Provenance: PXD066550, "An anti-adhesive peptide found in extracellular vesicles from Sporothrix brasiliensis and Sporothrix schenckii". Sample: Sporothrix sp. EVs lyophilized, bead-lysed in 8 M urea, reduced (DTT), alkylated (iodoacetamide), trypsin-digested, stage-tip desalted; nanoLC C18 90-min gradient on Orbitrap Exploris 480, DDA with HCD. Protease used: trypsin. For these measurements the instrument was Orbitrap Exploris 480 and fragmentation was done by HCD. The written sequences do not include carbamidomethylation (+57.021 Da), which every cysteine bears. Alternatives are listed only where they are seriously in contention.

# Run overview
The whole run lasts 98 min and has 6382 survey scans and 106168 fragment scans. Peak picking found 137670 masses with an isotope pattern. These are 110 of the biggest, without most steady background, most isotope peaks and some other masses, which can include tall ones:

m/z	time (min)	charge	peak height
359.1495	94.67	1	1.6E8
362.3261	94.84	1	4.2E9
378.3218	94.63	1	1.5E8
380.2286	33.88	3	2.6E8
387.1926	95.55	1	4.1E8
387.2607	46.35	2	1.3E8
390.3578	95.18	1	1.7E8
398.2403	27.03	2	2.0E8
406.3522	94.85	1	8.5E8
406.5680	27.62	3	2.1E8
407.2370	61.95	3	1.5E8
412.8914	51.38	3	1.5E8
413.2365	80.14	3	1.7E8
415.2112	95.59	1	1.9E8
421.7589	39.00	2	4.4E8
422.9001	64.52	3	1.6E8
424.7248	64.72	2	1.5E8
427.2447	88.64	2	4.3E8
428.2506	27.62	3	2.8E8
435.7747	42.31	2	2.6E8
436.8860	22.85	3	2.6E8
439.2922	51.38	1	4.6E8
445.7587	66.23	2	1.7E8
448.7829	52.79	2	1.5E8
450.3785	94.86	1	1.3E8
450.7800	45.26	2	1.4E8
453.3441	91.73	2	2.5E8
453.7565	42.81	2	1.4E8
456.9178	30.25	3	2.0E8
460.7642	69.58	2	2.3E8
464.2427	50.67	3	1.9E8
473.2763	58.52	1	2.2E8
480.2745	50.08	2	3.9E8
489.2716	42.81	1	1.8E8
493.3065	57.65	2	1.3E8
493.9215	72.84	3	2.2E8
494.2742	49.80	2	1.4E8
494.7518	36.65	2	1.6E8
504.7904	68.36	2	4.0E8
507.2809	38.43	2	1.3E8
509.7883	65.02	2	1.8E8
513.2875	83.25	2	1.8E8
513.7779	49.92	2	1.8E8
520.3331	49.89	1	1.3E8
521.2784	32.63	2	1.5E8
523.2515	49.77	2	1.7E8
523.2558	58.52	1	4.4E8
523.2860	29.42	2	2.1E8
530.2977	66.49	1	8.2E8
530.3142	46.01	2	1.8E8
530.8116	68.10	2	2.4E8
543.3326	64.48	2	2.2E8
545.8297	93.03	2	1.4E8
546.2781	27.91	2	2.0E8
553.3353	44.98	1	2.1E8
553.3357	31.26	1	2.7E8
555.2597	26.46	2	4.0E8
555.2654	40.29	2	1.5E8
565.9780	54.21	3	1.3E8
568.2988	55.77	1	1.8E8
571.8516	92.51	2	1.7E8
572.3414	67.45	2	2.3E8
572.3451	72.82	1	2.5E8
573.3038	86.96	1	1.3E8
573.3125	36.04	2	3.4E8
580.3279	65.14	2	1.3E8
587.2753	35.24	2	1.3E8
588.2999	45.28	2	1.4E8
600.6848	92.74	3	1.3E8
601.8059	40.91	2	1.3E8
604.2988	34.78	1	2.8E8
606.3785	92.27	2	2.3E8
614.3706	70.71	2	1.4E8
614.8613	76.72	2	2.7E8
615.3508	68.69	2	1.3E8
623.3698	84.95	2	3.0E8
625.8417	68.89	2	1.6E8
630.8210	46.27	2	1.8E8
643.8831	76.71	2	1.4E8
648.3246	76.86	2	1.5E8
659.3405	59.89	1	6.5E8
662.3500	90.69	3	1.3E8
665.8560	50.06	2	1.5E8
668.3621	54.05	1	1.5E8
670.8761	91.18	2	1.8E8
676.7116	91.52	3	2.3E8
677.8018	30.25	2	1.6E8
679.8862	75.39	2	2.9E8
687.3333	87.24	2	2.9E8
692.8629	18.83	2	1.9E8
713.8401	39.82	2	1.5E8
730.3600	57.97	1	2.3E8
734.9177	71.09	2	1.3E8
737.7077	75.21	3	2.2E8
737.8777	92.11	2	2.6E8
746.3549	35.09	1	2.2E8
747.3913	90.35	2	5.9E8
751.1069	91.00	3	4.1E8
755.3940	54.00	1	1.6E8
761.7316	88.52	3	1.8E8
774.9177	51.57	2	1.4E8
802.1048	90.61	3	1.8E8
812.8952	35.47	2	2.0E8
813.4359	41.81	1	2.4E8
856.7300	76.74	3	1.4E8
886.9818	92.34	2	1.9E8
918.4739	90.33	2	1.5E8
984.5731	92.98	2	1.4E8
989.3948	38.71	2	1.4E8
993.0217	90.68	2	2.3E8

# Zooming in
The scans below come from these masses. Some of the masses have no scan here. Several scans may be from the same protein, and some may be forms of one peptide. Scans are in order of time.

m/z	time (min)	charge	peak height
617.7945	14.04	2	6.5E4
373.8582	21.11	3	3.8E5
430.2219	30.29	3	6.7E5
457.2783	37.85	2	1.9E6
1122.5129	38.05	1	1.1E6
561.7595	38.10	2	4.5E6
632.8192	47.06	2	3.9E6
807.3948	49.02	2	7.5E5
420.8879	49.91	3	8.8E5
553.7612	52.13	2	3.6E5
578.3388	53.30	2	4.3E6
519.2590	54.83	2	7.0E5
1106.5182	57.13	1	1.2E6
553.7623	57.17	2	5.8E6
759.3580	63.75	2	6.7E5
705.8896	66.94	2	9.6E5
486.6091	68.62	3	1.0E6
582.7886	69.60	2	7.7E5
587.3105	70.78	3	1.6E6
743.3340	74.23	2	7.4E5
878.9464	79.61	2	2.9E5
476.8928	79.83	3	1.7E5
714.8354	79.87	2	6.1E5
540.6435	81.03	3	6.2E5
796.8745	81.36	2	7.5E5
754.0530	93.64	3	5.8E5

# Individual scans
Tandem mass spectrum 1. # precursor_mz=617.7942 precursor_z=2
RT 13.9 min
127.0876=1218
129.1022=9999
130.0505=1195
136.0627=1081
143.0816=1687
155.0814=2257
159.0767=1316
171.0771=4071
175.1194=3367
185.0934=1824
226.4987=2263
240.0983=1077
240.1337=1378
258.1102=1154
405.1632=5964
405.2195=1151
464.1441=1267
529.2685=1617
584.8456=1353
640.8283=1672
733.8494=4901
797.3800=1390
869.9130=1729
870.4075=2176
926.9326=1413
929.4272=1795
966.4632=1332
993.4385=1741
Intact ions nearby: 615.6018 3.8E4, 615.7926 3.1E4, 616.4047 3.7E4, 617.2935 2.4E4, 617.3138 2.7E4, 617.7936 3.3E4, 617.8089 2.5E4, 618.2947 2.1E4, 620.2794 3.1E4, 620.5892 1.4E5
Best candidate: no peptide assigned

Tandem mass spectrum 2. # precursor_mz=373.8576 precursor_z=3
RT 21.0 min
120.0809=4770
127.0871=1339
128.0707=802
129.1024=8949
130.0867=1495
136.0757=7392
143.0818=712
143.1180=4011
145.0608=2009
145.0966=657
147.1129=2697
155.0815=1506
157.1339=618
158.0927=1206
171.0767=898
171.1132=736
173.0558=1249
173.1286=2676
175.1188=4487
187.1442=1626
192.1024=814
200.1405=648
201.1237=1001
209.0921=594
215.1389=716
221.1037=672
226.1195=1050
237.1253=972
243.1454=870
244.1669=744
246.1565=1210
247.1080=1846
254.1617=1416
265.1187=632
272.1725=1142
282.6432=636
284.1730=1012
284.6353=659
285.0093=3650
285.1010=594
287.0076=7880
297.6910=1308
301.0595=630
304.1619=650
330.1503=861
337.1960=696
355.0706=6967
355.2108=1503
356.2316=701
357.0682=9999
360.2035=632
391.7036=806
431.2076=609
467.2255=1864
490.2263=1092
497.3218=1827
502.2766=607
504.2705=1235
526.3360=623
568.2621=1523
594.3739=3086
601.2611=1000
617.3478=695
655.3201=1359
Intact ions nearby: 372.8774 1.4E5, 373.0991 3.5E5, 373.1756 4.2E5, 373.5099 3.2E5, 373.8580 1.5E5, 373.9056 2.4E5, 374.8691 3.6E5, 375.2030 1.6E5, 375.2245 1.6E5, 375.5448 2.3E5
Best candidate: RPTFQDEAR - 85%
Fragment assignments:
  120.0809 immonium F
  158.0927 y1-NH3
  175.1188 y1
  246.1565 y2
  254.1617 b2
  337.1960 b3-H2O
  355.2108 b3
  490.2263 y4
  502.2766 b4
  601.2611 y5-NH3

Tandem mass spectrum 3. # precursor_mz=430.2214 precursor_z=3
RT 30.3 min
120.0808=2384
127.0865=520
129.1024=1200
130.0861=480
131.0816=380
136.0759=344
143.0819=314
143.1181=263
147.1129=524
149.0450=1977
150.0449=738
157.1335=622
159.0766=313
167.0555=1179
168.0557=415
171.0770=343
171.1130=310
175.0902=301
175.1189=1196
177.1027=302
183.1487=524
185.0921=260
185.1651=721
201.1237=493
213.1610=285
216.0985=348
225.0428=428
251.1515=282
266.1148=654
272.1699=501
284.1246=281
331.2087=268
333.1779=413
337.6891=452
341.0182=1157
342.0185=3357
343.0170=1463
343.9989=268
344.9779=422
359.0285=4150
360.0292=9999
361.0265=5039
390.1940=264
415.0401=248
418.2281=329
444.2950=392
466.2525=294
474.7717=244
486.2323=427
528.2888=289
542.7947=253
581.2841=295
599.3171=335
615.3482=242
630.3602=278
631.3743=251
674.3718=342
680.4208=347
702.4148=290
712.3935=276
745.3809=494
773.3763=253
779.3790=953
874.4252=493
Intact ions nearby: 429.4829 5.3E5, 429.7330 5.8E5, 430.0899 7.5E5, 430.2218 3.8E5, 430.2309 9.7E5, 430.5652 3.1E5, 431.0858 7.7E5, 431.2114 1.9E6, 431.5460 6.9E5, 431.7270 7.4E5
Best candidate: IVAMTSTHAAMR - 90%
Fragment assignments:
  175.1189 y1
  185.1651 a2
  213.1610 b2
  773.3763 y7
  874.4252 y8

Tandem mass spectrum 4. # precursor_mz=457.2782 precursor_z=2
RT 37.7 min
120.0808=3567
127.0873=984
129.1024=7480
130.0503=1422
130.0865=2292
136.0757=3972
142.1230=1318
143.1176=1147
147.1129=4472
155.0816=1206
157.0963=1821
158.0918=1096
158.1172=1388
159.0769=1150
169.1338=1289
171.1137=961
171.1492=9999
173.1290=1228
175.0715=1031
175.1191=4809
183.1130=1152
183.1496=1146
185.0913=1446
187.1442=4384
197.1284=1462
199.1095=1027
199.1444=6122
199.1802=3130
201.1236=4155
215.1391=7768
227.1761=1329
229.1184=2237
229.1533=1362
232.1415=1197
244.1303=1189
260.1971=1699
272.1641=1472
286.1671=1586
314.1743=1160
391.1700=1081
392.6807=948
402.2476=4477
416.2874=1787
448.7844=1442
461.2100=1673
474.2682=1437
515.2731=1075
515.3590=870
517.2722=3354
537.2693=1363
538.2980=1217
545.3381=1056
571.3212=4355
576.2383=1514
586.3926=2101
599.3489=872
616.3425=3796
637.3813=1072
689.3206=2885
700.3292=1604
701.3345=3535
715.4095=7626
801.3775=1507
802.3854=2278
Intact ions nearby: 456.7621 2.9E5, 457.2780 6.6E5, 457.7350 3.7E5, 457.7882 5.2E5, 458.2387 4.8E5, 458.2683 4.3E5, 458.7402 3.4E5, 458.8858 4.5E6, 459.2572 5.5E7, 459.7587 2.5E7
Best candidate: VVVVDVGAR - 99%
Fragment assignments:
  158.0918 y1-NH3
  171.1492 a2
  175.1191 y1
  199.1444 b2
  314.1743 internal-VVD
  402.2476 y4
  517.2722 y5
  616.3425 y6
  715.4095 y7

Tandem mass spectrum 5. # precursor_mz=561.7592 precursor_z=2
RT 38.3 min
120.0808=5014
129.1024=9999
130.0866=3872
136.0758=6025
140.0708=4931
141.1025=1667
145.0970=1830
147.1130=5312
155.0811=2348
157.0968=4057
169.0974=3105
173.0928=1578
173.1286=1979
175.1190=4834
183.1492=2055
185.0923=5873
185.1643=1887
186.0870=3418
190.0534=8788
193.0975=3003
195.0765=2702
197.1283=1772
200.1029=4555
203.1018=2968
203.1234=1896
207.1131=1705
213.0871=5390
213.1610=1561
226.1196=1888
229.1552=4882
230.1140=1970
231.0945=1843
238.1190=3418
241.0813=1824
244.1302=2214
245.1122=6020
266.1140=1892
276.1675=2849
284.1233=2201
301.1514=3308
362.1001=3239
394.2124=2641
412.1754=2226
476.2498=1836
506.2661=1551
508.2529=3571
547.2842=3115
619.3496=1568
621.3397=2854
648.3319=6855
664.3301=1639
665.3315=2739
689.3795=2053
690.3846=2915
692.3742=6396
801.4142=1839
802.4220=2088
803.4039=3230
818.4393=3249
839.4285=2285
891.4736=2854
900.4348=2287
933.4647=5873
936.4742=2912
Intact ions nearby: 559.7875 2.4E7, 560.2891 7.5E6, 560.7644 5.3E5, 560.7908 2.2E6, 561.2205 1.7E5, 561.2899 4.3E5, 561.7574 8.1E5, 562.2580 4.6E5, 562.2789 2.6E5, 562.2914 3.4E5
Best candidate: (ac)-M(ox)DGLTAAETR - 99%
Fragment assignments:
  175.1190 y1
  190.0534 b1
  226.1196 internal-TAA-H2O
  241.0813 b2-CH4SO
  244.1302 internal-TAA
  276.1675 y2
  362.1001 b3
  476.2498 y4
  547.2842 y5
  648.3319 y6
  801.4142 y8-NH3
  818.4393 y8
  933.4647 y9

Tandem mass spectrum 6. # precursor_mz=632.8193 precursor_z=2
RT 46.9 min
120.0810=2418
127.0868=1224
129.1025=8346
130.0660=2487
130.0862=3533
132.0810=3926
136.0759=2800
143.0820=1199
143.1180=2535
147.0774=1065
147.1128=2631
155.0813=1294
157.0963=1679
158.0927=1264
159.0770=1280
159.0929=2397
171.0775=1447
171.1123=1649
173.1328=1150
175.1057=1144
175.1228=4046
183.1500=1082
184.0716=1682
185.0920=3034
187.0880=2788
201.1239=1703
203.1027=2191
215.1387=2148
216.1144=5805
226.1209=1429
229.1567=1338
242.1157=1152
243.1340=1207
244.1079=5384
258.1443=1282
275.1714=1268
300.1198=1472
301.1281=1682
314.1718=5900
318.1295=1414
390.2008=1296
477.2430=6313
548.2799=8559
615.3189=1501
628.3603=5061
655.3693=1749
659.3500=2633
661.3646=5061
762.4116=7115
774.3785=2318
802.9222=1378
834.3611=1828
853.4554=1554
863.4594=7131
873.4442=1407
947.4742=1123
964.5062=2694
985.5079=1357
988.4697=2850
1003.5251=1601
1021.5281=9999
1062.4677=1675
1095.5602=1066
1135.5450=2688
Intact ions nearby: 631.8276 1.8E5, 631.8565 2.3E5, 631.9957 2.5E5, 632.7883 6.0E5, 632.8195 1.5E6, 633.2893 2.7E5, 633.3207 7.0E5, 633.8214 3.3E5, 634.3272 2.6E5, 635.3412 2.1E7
Best candidate: GWGTTTLAGSTGR - 99%
Fragment assignments:
  158.0927 y1-NH3
  159.0929 immonium W
  216.1144 a2
  244.1079 b2
  301.1281 b3
  477.2430 y5
  548.2799 y6
  661.3646 y7
  762.4116 y8
  863.4594 y9
  947.4742 y10-NH3
  964.5062 y10
  1003.5251 y11-H2O
  1021.5281 y11

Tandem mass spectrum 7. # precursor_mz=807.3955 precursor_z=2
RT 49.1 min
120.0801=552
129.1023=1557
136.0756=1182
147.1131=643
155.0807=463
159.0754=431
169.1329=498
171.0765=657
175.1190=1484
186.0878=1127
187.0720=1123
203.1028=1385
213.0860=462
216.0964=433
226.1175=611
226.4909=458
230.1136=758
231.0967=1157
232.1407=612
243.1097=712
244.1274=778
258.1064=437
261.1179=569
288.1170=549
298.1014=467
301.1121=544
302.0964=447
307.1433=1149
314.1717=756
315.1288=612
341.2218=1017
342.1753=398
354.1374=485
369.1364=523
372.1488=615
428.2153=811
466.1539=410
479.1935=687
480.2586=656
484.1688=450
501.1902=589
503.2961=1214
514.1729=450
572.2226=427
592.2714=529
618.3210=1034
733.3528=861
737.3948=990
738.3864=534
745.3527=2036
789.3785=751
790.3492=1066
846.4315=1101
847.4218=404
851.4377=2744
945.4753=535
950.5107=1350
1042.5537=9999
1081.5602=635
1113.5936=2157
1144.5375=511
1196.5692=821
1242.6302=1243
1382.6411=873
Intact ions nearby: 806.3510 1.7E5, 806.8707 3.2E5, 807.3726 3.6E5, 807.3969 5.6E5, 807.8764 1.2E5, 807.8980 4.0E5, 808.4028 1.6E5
Best candidate: ADGQEAPVLDDATVGR - 99%
Fragment assignments:
  159.0754 a2
  175.1190 y1
  186.0878 internal-GQ
  187.0720 b2
  216.0964 a3
  230.1136 internal-QE-CO
  232.1407 y2
  258.1064 internal-QE
  288.1170 internal-DAT
  301.1121 internal-DGQ
  302.0964 internal-DDA
  315.1288 internal-GQE
  354.1374 b4-H2O
  372.1488 b4
  484.1688 b5-NH3
  501.1902 b5
  503.2961 y5
  572.2226 b6
  618.3210 y6
  733.3528 y7
  846.4315 y8
  1042.5537 y10
  1113.5936 y11
  1242.6302 y12
  1382.6411 b14

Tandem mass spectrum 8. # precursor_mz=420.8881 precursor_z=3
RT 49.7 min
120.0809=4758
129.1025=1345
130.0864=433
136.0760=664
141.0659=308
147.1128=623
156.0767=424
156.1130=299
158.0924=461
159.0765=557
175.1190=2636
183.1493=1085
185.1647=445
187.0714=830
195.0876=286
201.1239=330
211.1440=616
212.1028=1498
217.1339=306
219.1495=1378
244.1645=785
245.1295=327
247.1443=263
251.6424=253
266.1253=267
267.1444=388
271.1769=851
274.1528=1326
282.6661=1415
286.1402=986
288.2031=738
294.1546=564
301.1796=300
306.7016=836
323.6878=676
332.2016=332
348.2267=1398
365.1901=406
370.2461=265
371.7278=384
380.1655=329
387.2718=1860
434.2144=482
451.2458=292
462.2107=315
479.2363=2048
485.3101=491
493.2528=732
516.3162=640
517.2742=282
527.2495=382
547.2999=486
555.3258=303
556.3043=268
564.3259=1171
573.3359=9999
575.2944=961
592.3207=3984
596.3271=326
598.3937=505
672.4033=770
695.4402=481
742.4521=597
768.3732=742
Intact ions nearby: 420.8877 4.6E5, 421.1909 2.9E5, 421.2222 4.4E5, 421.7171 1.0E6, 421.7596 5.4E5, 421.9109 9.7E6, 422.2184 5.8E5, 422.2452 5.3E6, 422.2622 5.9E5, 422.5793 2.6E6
Best candidate: FVFVGDVHGQR - 90%
Fragment assignments:
  120.0809 immonium F
  158.0924 y1-NH3
  175.1190 y1
  219.1495 a2
  247.1443 b2
  596.3271 y5
  768.3732 y7

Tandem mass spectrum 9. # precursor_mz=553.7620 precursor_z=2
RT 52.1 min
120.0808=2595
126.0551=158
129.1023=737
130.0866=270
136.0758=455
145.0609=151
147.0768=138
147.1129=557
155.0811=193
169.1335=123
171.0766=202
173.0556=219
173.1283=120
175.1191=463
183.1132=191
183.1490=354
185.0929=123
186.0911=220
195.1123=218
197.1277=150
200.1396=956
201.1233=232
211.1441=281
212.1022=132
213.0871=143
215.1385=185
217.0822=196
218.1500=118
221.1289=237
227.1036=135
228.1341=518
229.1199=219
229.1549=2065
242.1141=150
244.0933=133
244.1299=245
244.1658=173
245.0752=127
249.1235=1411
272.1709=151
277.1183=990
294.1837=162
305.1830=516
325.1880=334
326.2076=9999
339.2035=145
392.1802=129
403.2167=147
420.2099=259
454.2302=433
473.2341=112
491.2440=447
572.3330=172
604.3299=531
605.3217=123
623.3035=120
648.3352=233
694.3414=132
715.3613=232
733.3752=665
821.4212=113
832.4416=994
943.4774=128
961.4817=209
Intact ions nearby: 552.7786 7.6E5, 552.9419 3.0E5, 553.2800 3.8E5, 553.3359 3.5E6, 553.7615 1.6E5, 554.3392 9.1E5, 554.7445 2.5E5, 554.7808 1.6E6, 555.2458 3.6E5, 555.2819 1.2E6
Best candidate: (ac)-MDGLTAAETR - 60%
Fragment assignments:
  175.1191 y1
  648.3352 y6

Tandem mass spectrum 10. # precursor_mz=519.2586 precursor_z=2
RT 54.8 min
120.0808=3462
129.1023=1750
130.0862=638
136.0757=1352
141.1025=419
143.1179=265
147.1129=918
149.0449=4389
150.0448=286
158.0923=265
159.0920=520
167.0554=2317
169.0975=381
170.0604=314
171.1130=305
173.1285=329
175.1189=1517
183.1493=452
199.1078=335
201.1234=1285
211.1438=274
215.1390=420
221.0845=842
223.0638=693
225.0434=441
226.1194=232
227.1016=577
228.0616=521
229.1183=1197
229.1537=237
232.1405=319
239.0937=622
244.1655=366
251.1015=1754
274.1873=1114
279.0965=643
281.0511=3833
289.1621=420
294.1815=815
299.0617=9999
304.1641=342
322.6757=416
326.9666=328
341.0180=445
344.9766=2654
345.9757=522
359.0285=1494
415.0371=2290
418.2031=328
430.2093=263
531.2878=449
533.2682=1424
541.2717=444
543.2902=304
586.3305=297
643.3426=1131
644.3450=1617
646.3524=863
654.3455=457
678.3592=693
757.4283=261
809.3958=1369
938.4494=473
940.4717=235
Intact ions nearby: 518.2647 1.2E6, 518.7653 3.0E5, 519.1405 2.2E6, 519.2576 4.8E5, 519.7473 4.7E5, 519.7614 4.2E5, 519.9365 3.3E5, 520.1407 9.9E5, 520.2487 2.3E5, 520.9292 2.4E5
Best candidate: VEMFLENR - 99%
Fragment assignments:
  120.0808 immonium F
  158.0923 y1-NH3
  175.1189 y1
  201.1234 a2
  229.1183 b2
  289.1621 y2
  418.2031 y3
  531.2878 y4
  678.3592 y5
  809.3958 y6
  938.4494 y7

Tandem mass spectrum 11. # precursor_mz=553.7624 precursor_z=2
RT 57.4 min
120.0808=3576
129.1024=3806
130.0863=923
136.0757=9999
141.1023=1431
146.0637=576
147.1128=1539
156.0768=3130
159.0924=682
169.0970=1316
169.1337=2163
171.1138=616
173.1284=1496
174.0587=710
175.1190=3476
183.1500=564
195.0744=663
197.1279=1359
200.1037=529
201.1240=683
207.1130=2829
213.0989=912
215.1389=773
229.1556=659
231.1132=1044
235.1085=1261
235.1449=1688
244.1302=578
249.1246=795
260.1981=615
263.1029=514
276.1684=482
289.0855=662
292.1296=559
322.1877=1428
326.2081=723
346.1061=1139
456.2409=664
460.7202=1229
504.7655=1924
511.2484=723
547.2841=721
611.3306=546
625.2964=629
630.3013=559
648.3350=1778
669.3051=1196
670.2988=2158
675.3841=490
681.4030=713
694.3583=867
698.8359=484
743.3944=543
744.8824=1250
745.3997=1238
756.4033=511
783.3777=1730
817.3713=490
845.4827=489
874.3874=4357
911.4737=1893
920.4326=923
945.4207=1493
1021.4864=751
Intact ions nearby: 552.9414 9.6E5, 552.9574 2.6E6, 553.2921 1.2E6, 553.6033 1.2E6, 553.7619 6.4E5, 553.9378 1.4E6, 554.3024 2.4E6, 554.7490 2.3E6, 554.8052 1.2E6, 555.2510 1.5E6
Against scan 5, the neutral mass is about 15.99 Da lighter. Shared peaks include scan 5's y1, y2, y5 and y6. Shifted by that mass: that scan's b1 to 174.0587, b3 to 346.1061.
Best candidate: (ac)-MDGLTAAETR - 90%
Fragment assignments:
  146.0637 a1
  174.0587 b1
  175.1190 y1
  276.1684 y2
  289.0855 b2
  346.1061 b3
  547.2841 y5
  648.3350 y6

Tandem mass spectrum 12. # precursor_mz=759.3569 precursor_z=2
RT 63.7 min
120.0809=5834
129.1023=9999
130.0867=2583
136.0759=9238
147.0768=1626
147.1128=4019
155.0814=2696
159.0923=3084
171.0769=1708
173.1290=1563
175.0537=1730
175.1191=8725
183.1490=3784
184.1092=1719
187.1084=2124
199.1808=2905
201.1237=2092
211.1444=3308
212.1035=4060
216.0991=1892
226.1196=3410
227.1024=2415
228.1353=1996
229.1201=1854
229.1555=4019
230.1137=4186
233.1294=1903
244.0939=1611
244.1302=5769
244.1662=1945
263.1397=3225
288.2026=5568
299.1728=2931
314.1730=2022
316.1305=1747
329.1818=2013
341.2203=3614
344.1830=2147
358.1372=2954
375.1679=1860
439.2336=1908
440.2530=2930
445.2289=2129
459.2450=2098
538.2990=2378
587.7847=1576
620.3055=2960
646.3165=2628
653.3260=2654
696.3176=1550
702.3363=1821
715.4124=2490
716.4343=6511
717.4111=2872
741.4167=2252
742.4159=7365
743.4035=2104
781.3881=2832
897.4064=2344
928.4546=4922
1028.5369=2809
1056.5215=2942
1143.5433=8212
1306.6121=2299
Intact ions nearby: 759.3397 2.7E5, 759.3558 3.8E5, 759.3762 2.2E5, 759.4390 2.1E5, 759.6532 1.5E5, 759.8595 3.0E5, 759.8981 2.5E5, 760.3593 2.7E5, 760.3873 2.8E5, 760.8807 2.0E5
Best candidate: NPYSQFQDVYTR - 99%
Fragment assignments:
  120.0809 immonium F
  136.0759 immonium Y
  175.1191 y1
  184.1092 a2
  212.1035 b2
  358.1372 b3-NH3
  375.1679 b3
  439.2336 y3
  538.2990 y4
  653.3260 y5
  702.3363 y11 2+
  781.3881 y6
  928.4546 y7
  1056.5215 y8
  1143.5433 y9
  1306.6121 y10

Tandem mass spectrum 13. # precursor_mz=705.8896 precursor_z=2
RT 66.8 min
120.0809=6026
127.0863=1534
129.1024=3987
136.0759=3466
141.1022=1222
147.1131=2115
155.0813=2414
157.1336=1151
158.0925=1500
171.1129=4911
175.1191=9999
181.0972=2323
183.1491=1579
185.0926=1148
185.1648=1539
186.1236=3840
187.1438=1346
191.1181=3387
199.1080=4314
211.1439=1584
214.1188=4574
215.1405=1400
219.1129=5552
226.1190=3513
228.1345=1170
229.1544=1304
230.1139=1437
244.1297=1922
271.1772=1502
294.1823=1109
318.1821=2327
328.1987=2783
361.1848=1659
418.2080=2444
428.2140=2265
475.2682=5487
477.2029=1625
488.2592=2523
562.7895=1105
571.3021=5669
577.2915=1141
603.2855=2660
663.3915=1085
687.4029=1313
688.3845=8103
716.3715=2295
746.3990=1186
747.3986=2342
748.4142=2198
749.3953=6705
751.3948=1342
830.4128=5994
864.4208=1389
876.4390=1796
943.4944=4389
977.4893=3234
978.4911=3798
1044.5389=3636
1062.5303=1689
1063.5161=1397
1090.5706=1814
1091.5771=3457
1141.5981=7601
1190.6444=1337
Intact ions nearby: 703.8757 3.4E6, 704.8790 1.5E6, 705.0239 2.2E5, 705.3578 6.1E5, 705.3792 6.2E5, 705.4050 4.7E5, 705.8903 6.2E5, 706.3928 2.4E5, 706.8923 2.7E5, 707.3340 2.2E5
Best candidate: LGVPTINLDQQGR - 99%
Fragment assignments:
  158.0925 y1-NH3
  171.1129 b2
  175.1191 y1
  488.2592 y4
  562.7895 y10-NH3 2+
  571.3021 y10 2+
  603.2855 y5
  716.3715 y6
  830.4128 y7
  943.4944 y8
  1044.5389 y9
  1141.5981 y10

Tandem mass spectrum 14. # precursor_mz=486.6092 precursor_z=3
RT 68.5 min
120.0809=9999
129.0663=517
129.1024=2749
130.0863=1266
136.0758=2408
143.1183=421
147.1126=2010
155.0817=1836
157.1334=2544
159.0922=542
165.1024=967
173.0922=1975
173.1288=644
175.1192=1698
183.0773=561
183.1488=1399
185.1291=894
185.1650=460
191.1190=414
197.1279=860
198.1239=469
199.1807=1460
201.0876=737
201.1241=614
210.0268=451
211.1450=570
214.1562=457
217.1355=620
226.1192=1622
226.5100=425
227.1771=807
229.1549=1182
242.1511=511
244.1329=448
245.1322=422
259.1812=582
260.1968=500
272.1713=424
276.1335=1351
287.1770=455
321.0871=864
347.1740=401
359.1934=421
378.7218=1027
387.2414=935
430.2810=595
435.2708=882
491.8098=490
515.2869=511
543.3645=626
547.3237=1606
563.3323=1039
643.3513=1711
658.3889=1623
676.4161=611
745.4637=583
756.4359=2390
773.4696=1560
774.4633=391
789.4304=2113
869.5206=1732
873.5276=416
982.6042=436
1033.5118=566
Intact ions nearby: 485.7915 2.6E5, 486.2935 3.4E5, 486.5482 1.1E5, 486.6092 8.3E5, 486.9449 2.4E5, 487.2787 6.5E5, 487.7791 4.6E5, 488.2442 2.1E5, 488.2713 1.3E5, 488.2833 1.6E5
Best candidate: EAFQILLQRPDK - 99%
Fragment assignments:
  120.0809 immonium F
  129.1024 y1-H2O
  130.0863 y1-NH3
  147.1126 y1
  173.0922 a2
  183.0773 b2-H2O
  201.0876 b2
  244.1329 y2-H2O
  347.1740 internal-AFQ
  359.1934 y3
  378.7218 y6 2+
  491.8098 y8 2+
  515.2869 y4
  547.3237 y9-NH3 2+
  643.3513 y5
  756.4359 y6
  869.5206 y7
  982.6042 y8

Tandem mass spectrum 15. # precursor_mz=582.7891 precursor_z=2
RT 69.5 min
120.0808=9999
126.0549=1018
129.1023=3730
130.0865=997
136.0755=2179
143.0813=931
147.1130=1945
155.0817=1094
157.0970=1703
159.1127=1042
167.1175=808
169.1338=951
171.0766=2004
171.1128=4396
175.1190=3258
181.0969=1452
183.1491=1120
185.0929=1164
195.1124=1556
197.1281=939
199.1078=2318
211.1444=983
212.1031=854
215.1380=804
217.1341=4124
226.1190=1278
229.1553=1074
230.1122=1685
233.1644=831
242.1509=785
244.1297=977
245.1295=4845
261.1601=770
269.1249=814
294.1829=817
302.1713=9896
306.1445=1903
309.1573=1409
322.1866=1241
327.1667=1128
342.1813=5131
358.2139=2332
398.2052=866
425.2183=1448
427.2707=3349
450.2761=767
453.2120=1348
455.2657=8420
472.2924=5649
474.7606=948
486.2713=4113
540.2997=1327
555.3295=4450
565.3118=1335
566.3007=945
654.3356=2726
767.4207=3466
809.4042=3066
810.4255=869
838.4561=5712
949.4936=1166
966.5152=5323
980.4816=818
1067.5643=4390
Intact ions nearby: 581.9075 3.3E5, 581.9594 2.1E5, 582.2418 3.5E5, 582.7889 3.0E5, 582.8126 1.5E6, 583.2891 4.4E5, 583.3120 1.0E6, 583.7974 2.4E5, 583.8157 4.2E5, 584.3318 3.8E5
Best candidate: SPGNPFDVGFK - 99%
Fragment assignments:
  120.0808 immonium F
  129.1023 y1-H2O
  130.0865 y1-NH3
  147.1130 y1
  157.0970 a2
  185.0929 b2
  294.1829 y2
  425.2183 a5
  450.2761 y4
  453.2120 b5
  980.4816 y9

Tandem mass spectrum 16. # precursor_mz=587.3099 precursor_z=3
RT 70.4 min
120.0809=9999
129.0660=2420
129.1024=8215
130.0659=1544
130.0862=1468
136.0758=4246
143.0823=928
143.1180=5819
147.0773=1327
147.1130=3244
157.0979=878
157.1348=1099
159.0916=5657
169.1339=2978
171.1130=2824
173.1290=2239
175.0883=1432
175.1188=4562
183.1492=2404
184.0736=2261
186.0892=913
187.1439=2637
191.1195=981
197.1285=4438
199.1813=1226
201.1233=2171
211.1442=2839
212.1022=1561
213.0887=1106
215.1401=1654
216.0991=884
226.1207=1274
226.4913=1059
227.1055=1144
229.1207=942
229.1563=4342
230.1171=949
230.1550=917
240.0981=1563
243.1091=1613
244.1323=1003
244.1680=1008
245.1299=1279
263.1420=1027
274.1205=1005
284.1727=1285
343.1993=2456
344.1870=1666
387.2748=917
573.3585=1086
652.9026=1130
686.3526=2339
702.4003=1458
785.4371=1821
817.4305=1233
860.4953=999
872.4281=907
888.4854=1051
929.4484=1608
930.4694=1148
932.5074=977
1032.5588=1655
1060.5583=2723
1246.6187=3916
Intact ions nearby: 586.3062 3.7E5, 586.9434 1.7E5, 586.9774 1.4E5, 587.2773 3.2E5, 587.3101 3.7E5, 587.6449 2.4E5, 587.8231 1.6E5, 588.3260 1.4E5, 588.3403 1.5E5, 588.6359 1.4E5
Best candidate: VANTKPANFDEWIVR - 90%
Fragment assignments:
  120.0809 immonium F
  143.1180 a2
  159.0916 immonium W
  171.1130 b2
  175.1188 y1
  387.2748 y3
  573.3585 y4
  702.4003 y5
  817.4305 y6
  1246.6187 y10

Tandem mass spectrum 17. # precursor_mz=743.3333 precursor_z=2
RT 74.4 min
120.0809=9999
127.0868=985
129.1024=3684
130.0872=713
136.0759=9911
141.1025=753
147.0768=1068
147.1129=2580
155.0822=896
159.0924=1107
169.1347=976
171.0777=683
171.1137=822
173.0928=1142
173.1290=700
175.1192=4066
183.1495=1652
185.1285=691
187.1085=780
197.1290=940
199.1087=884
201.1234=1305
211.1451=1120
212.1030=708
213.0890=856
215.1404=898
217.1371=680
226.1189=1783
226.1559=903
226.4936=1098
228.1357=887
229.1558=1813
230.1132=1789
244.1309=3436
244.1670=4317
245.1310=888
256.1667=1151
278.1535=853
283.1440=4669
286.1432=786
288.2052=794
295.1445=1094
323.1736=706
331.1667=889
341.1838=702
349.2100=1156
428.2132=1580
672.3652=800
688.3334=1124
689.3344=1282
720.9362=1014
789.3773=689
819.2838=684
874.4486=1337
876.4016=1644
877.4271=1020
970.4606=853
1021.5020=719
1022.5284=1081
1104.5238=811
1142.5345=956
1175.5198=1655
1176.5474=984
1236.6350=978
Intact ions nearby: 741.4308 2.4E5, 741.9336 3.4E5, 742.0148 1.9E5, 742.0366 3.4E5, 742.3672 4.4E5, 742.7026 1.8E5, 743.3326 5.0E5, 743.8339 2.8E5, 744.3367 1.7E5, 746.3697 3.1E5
Best candidate: YFDDCLDEALPK - 90%
Fragment assignments:
  120.0809 immonium F
  129.1024 y1-H2O
  130.0872 y1-NH3
  136.0759 immonium Y
  147.1129 y1
  226.1559 y2-H2O
  244.1670 y2
  283.1440 a2
  672.3652 y6
  1175.5198 y10

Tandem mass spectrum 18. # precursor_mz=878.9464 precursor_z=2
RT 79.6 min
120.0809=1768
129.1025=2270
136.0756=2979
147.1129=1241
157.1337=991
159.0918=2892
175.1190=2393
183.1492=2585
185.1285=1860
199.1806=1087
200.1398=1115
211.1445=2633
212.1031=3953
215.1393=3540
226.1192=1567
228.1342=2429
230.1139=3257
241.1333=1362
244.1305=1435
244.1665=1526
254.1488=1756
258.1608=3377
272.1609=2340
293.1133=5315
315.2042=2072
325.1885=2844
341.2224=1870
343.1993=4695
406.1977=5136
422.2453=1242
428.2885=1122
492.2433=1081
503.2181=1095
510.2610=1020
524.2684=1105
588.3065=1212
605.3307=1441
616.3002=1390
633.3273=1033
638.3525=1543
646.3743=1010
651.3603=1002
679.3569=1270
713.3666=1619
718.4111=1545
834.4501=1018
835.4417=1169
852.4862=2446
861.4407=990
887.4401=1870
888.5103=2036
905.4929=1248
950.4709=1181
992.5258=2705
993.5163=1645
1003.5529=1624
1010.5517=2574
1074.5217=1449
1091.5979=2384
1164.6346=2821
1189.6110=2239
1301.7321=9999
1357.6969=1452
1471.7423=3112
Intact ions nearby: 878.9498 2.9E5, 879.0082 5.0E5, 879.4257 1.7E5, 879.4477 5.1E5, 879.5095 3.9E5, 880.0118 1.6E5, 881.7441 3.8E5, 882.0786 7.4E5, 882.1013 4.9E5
Best candidate: WVGGPAGEDGLLLETSR - 99%
Fragment assignments:
  159.0918 immonium W
  175.1190 y1
  258.1608 a2
  492.2433 y4
  588.3065 y5-NH3
  605.3307 y5
  679.3569 y13 2+
  718.4111 y6
  888.5103 y8
  1003.5529 y9
  1189.6110 y11
  1357.6969 y13
  1471.7423 y15

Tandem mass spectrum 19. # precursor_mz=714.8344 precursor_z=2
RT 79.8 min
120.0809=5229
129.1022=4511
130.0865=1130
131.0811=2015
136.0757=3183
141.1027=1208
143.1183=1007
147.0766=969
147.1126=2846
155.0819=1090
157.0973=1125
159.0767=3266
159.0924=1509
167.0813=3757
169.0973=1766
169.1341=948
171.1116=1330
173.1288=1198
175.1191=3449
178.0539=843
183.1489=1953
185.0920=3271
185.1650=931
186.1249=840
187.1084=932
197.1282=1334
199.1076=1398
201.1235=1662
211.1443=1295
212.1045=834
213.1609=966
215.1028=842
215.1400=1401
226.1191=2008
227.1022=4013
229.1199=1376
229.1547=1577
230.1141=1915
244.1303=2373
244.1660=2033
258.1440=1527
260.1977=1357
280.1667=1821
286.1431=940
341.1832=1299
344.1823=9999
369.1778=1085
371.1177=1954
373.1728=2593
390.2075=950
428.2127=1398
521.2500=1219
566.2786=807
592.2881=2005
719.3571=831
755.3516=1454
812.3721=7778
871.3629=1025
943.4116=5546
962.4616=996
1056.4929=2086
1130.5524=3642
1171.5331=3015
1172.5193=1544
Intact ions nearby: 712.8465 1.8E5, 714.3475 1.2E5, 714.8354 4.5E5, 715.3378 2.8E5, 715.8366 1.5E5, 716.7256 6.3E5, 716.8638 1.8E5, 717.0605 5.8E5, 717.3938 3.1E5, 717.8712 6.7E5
Best candidate: SAVDLMGYAMSQR - 99%
Fragment assignments:
  131.0811 a2
  136.0757 immonium Y
  159.0767 b2
  175.1191 y1
  258.1440 b3
  369.1778 y6-H2O 2+
  373.1728 b4
  390.2075 y3
  521.2500 y4
  592.2881 y5
  755.3516 y6
  812.3721 y7
  943.4116 y8
  1056.4929 y9
  1171.5331 y10

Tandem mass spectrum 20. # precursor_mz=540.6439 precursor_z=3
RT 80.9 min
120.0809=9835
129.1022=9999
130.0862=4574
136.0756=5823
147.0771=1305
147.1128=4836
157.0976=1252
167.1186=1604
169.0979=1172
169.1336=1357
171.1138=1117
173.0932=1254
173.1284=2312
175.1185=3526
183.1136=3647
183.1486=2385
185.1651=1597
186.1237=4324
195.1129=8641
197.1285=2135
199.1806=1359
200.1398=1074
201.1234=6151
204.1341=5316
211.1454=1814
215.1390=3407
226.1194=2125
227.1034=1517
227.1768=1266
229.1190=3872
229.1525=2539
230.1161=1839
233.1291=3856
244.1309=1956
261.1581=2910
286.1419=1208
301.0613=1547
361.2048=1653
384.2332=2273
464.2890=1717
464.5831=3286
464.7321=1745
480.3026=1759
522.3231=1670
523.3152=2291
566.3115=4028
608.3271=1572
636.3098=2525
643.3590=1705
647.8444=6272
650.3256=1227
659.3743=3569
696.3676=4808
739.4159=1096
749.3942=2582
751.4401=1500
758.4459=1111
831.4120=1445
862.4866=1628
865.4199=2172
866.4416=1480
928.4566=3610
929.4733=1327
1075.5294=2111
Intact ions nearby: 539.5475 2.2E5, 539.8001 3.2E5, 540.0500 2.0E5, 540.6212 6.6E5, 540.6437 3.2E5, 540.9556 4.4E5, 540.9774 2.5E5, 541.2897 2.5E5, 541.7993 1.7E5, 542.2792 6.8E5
Best candidate: VGNDHLILVGDLINK - 99%
Fragment assignments:
  129.1022 a2
  130.0862 y1-NH3
  147.1128 y1
  157.0976 b2
  244.1309 y2-NH3
  261.1581 y2
  286.1419 internal-GDL
  636.3098 b6
  659.3743 y6
  749.3942 b7
  758.4459 y7
  862.4866 b8

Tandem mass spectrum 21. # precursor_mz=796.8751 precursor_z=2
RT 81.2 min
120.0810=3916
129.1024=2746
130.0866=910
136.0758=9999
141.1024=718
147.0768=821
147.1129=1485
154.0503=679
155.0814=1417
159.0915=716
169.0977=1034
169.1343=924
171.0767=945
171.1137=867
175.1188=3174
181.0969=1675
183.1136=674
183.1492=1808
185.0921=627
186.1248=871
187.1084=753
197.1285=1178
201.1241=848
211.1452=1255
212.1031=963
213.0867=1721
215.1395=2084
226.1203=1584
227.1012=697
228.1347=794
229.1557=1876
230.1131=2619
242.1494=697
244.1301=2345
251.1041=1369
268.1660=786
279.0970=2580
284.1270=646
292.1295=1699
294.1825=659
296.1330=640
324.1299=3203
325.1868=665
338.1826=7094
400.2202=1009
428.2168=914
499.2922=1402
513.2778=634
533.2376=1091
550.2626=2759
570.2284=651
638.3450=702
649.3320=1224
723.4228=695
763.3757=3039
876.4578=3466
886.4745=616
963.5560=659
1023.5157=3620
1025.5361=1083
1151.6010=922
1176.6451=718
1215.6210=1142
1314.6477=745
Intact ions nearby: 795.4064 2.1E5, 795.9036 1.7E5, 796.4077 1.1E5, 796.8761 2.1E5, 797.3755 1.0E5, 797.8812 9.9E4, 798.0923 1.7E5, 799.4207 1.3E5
Best candidate: YDYQFINVPDYR - 99%
Fragment assignments:
  120.0810 immonium F
  136.0758 immonium Y
  169.1343 internal-VP-CO
  175.1188 y1
  185.0921 internal-PD-CO
  197.1285 internal-VP
  213.0867 internal-PD
  228.1347 internal-IN
  251.1041 a2
  279.0970 b2
  292.1295 internal-YQ
  338.1826 y2
  533.2376 y4-NH3
  550.2626 y4
  649.3320 y5
  763.3757 y6
  876.4578 y7
  1023.5157 y8
  1314.6477 y10

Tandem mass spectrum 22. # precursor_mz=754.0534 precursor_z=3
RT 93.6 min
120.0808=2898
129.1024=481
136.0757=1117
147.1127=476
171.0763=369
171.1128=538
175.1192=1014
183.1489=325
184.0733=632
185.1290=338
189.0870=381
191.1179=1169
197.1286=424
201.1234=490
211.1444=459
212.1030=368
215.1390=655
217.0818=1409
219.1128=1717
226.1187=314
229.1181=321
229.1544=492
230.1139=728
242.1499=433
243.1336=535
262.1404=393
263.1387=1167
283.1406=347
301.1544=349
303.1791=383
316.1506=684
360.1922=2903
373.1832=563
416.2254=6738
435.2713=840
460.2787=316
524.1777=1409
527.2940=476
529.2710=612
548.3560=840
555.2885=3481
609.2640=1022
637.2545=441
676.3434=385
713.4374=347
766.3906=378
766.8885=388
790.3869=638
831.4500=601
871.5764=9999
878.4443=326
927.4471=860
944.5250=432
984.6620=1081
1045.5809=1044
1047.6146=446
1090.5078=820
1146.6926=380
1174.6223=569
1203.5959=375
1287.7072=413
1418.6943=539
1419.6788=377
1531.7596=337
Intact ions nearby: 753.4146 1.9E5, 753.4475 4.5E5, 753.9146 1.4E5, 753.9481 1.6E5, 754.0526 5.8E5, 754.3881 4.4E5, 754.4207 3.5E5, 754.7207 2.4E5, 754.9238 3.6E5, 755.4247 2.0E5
Best candidate: TDVATQIINTIYHNFPEQR - 99%
Fragment assignments:
  120.0808 immonium F
  136.0757 immonium Y
  175.1192 y1
  189.0870 a2
  217.0818 b2
  283.1406 internal-ATQ-H2O
  301.1544 internal-ATQ
  303.1791 y2
  316.1506 b3
  529.2710 y4
  676.3434 y5
  766.3906 y12 2+
  766.8885 y12 2+ 13C
  790.3869 y6
  878.4443 y14-NH3 2+
  927.4471 y7
  1090.5078 y8
  1203.5959 y9
  1418.6943 y11
  1531.7596 y12
Probable co-eluting peptide: FALETLEELVVDK (2+, m/z 753.41): y1 147.1127, b2 219.1128, y2 262.1404, y4 460.2787, y7 831.4500, y9 1045.5809, y10 1174.6223, y11 1287.7072

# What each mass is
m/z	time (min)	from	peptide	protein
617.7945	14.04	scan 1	no label	-
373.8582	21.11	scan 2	RPTFQDEAR	Pre-mRNA-splicing factor (A0ABP0DEV2)
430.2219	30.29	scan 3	IVAMTSTHAAMR	Pre-mRNA-splicing factor (A0ABP0DEV2)
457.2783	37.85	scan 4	VVVVDVGAR	Probable dipeptidyl-aminopeptidase B (A0ABP0BDJ4)
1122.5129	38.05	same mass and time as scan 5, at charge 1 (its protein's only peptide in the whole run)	(ac)-M(ox)DGLTAAETR	TIM9 (rests on one peptide)
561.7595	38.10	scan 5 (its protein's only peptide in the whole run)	(ac)-M(ox)DGLTAAETR	TIM9 (rests on one peptide)
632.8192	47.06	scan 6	GWGTTTLAGSTGR	Uncharacterized protein (A0ABP0CAA5)
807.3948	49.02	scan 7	ADGQEAPVLDDATVGR	propanoyl-CoA C-acyltransferase (A0ABP0C6C9)
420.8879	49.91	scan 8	FVFVGDVHGQR	Calcineurin-like phosphoesterase domain-containing protein (A0ABP0CAI3)
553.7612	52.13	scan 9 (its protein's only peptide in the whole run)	(ac)-MDGLTAAETR (uncertain)	TIM9, if the peptide is right (rests on one peptide)
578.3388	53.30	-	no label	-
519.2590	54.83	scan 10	VEMFLENR	Pre-mRNA-splicing factor (A0ABP0DEV2)
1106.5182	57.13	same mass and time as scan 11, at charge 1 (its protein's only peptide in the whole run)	(ac)-MDGLTAAETR	TIM9 (rests on one peptide)
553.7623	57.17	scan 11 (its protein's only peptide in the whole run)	(ac)-MDGLTAAETR	TIM9 (rests on one peptide)
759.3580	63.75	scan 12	NPYSQFQDVYTR	propanoyl-CoA C-acyltransferase (A0ABP0C6C9)
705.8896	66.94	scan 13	LGVPTINLDQQGR	Pre-mRNA-splicing factor (A0ABP0DEV2)
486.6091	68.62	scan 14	EAFQILLQRPDK	a variant or close relative of Pre-mRNA-splicing factor (A0ABP0DEV2)
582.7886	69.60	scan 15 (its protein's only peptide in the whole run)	SPGNPFDVGFK	Translation initiation factor 4E (A0ABP0C736) (rests on one peptide)
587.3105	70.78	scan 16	VANTKPANFDEWIVR	UDP-galactopyranose mutase (A0ABP0E2I2)
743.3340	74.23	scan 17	YFDDCLDEALPK	UDP-galactopyranose mutase (A0ABP0E2I2)
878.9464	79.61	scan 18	WVGGPAGEDGLLLETSR	Probable dipeptidyl-aminopeptidase B (A0ABP0BDJ4)
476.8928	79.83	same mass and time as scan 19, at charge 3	SAVDLMGYAMSQR	propanoyl-CoA C-acyltransferase (A0ABP0C6C9)
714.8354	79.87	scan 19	SAVDLMGYAMSQR	propanoyl-CoA C-acyltransferase (A0ABP0C6C9)
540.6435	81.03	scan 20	VGNDHLILVGDLINK	Calcineurin-like phosphoesterase domain-containing protein (A0ABP0CAI3)
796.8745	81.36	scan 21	YDYQFINVPDYR	Pre-mRNA-splicing factor (A0ABP0DEV2)
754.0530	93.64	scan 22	TDVATQIINTIYHNFPEQR	Pre-mRNA-splicing factor (A0ABP0DEV2)

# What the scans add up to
- Scans 2, 3, 10, 13, 14, 21 and 22: 7 peptides of Pre-mRNA-splicing factor (SEPCBS119000_002196, A0ABP0DEV2, Sporothrix epigloea) or of its close relatives.
- Scans 4 and 18: 2 peptides of Probable dipeptidyl-aminopeptidase B (SEUCBS140593_003150, A0ABP0BDJ4, Sporothrix eucalyptigena). These scans cover residues 224-240 and 523-531 of its 997 residues.
- Scans 7, 12 and 19: 3 peptides of propanoyl-CoA C-acyltransferase (SEUCBS140593_006572, A0ABP0C6C9, Sporothrix eucalyptigena). These scans cover residues 186-197, 262-274 and 403-418 of its 463 residues.
- Scans 8 and 20: 2 peptides of Calcineurin-like phosphoesterase domain-containing protein (SEUCBS140593_007074, A0ABP0CAI3, Sporothrix eucalyptigena). These scans cover residues 194-204 and 218-232 of its 678 residues.
- Scans 16 and 17: 2 peptides of UDP-galactopyranose mutase (SEPCBS57363_005992, A0ABP0E2I2, Sporothrix epigloea). These scans cover residues 74-85 and 137-151 of its 521 residues.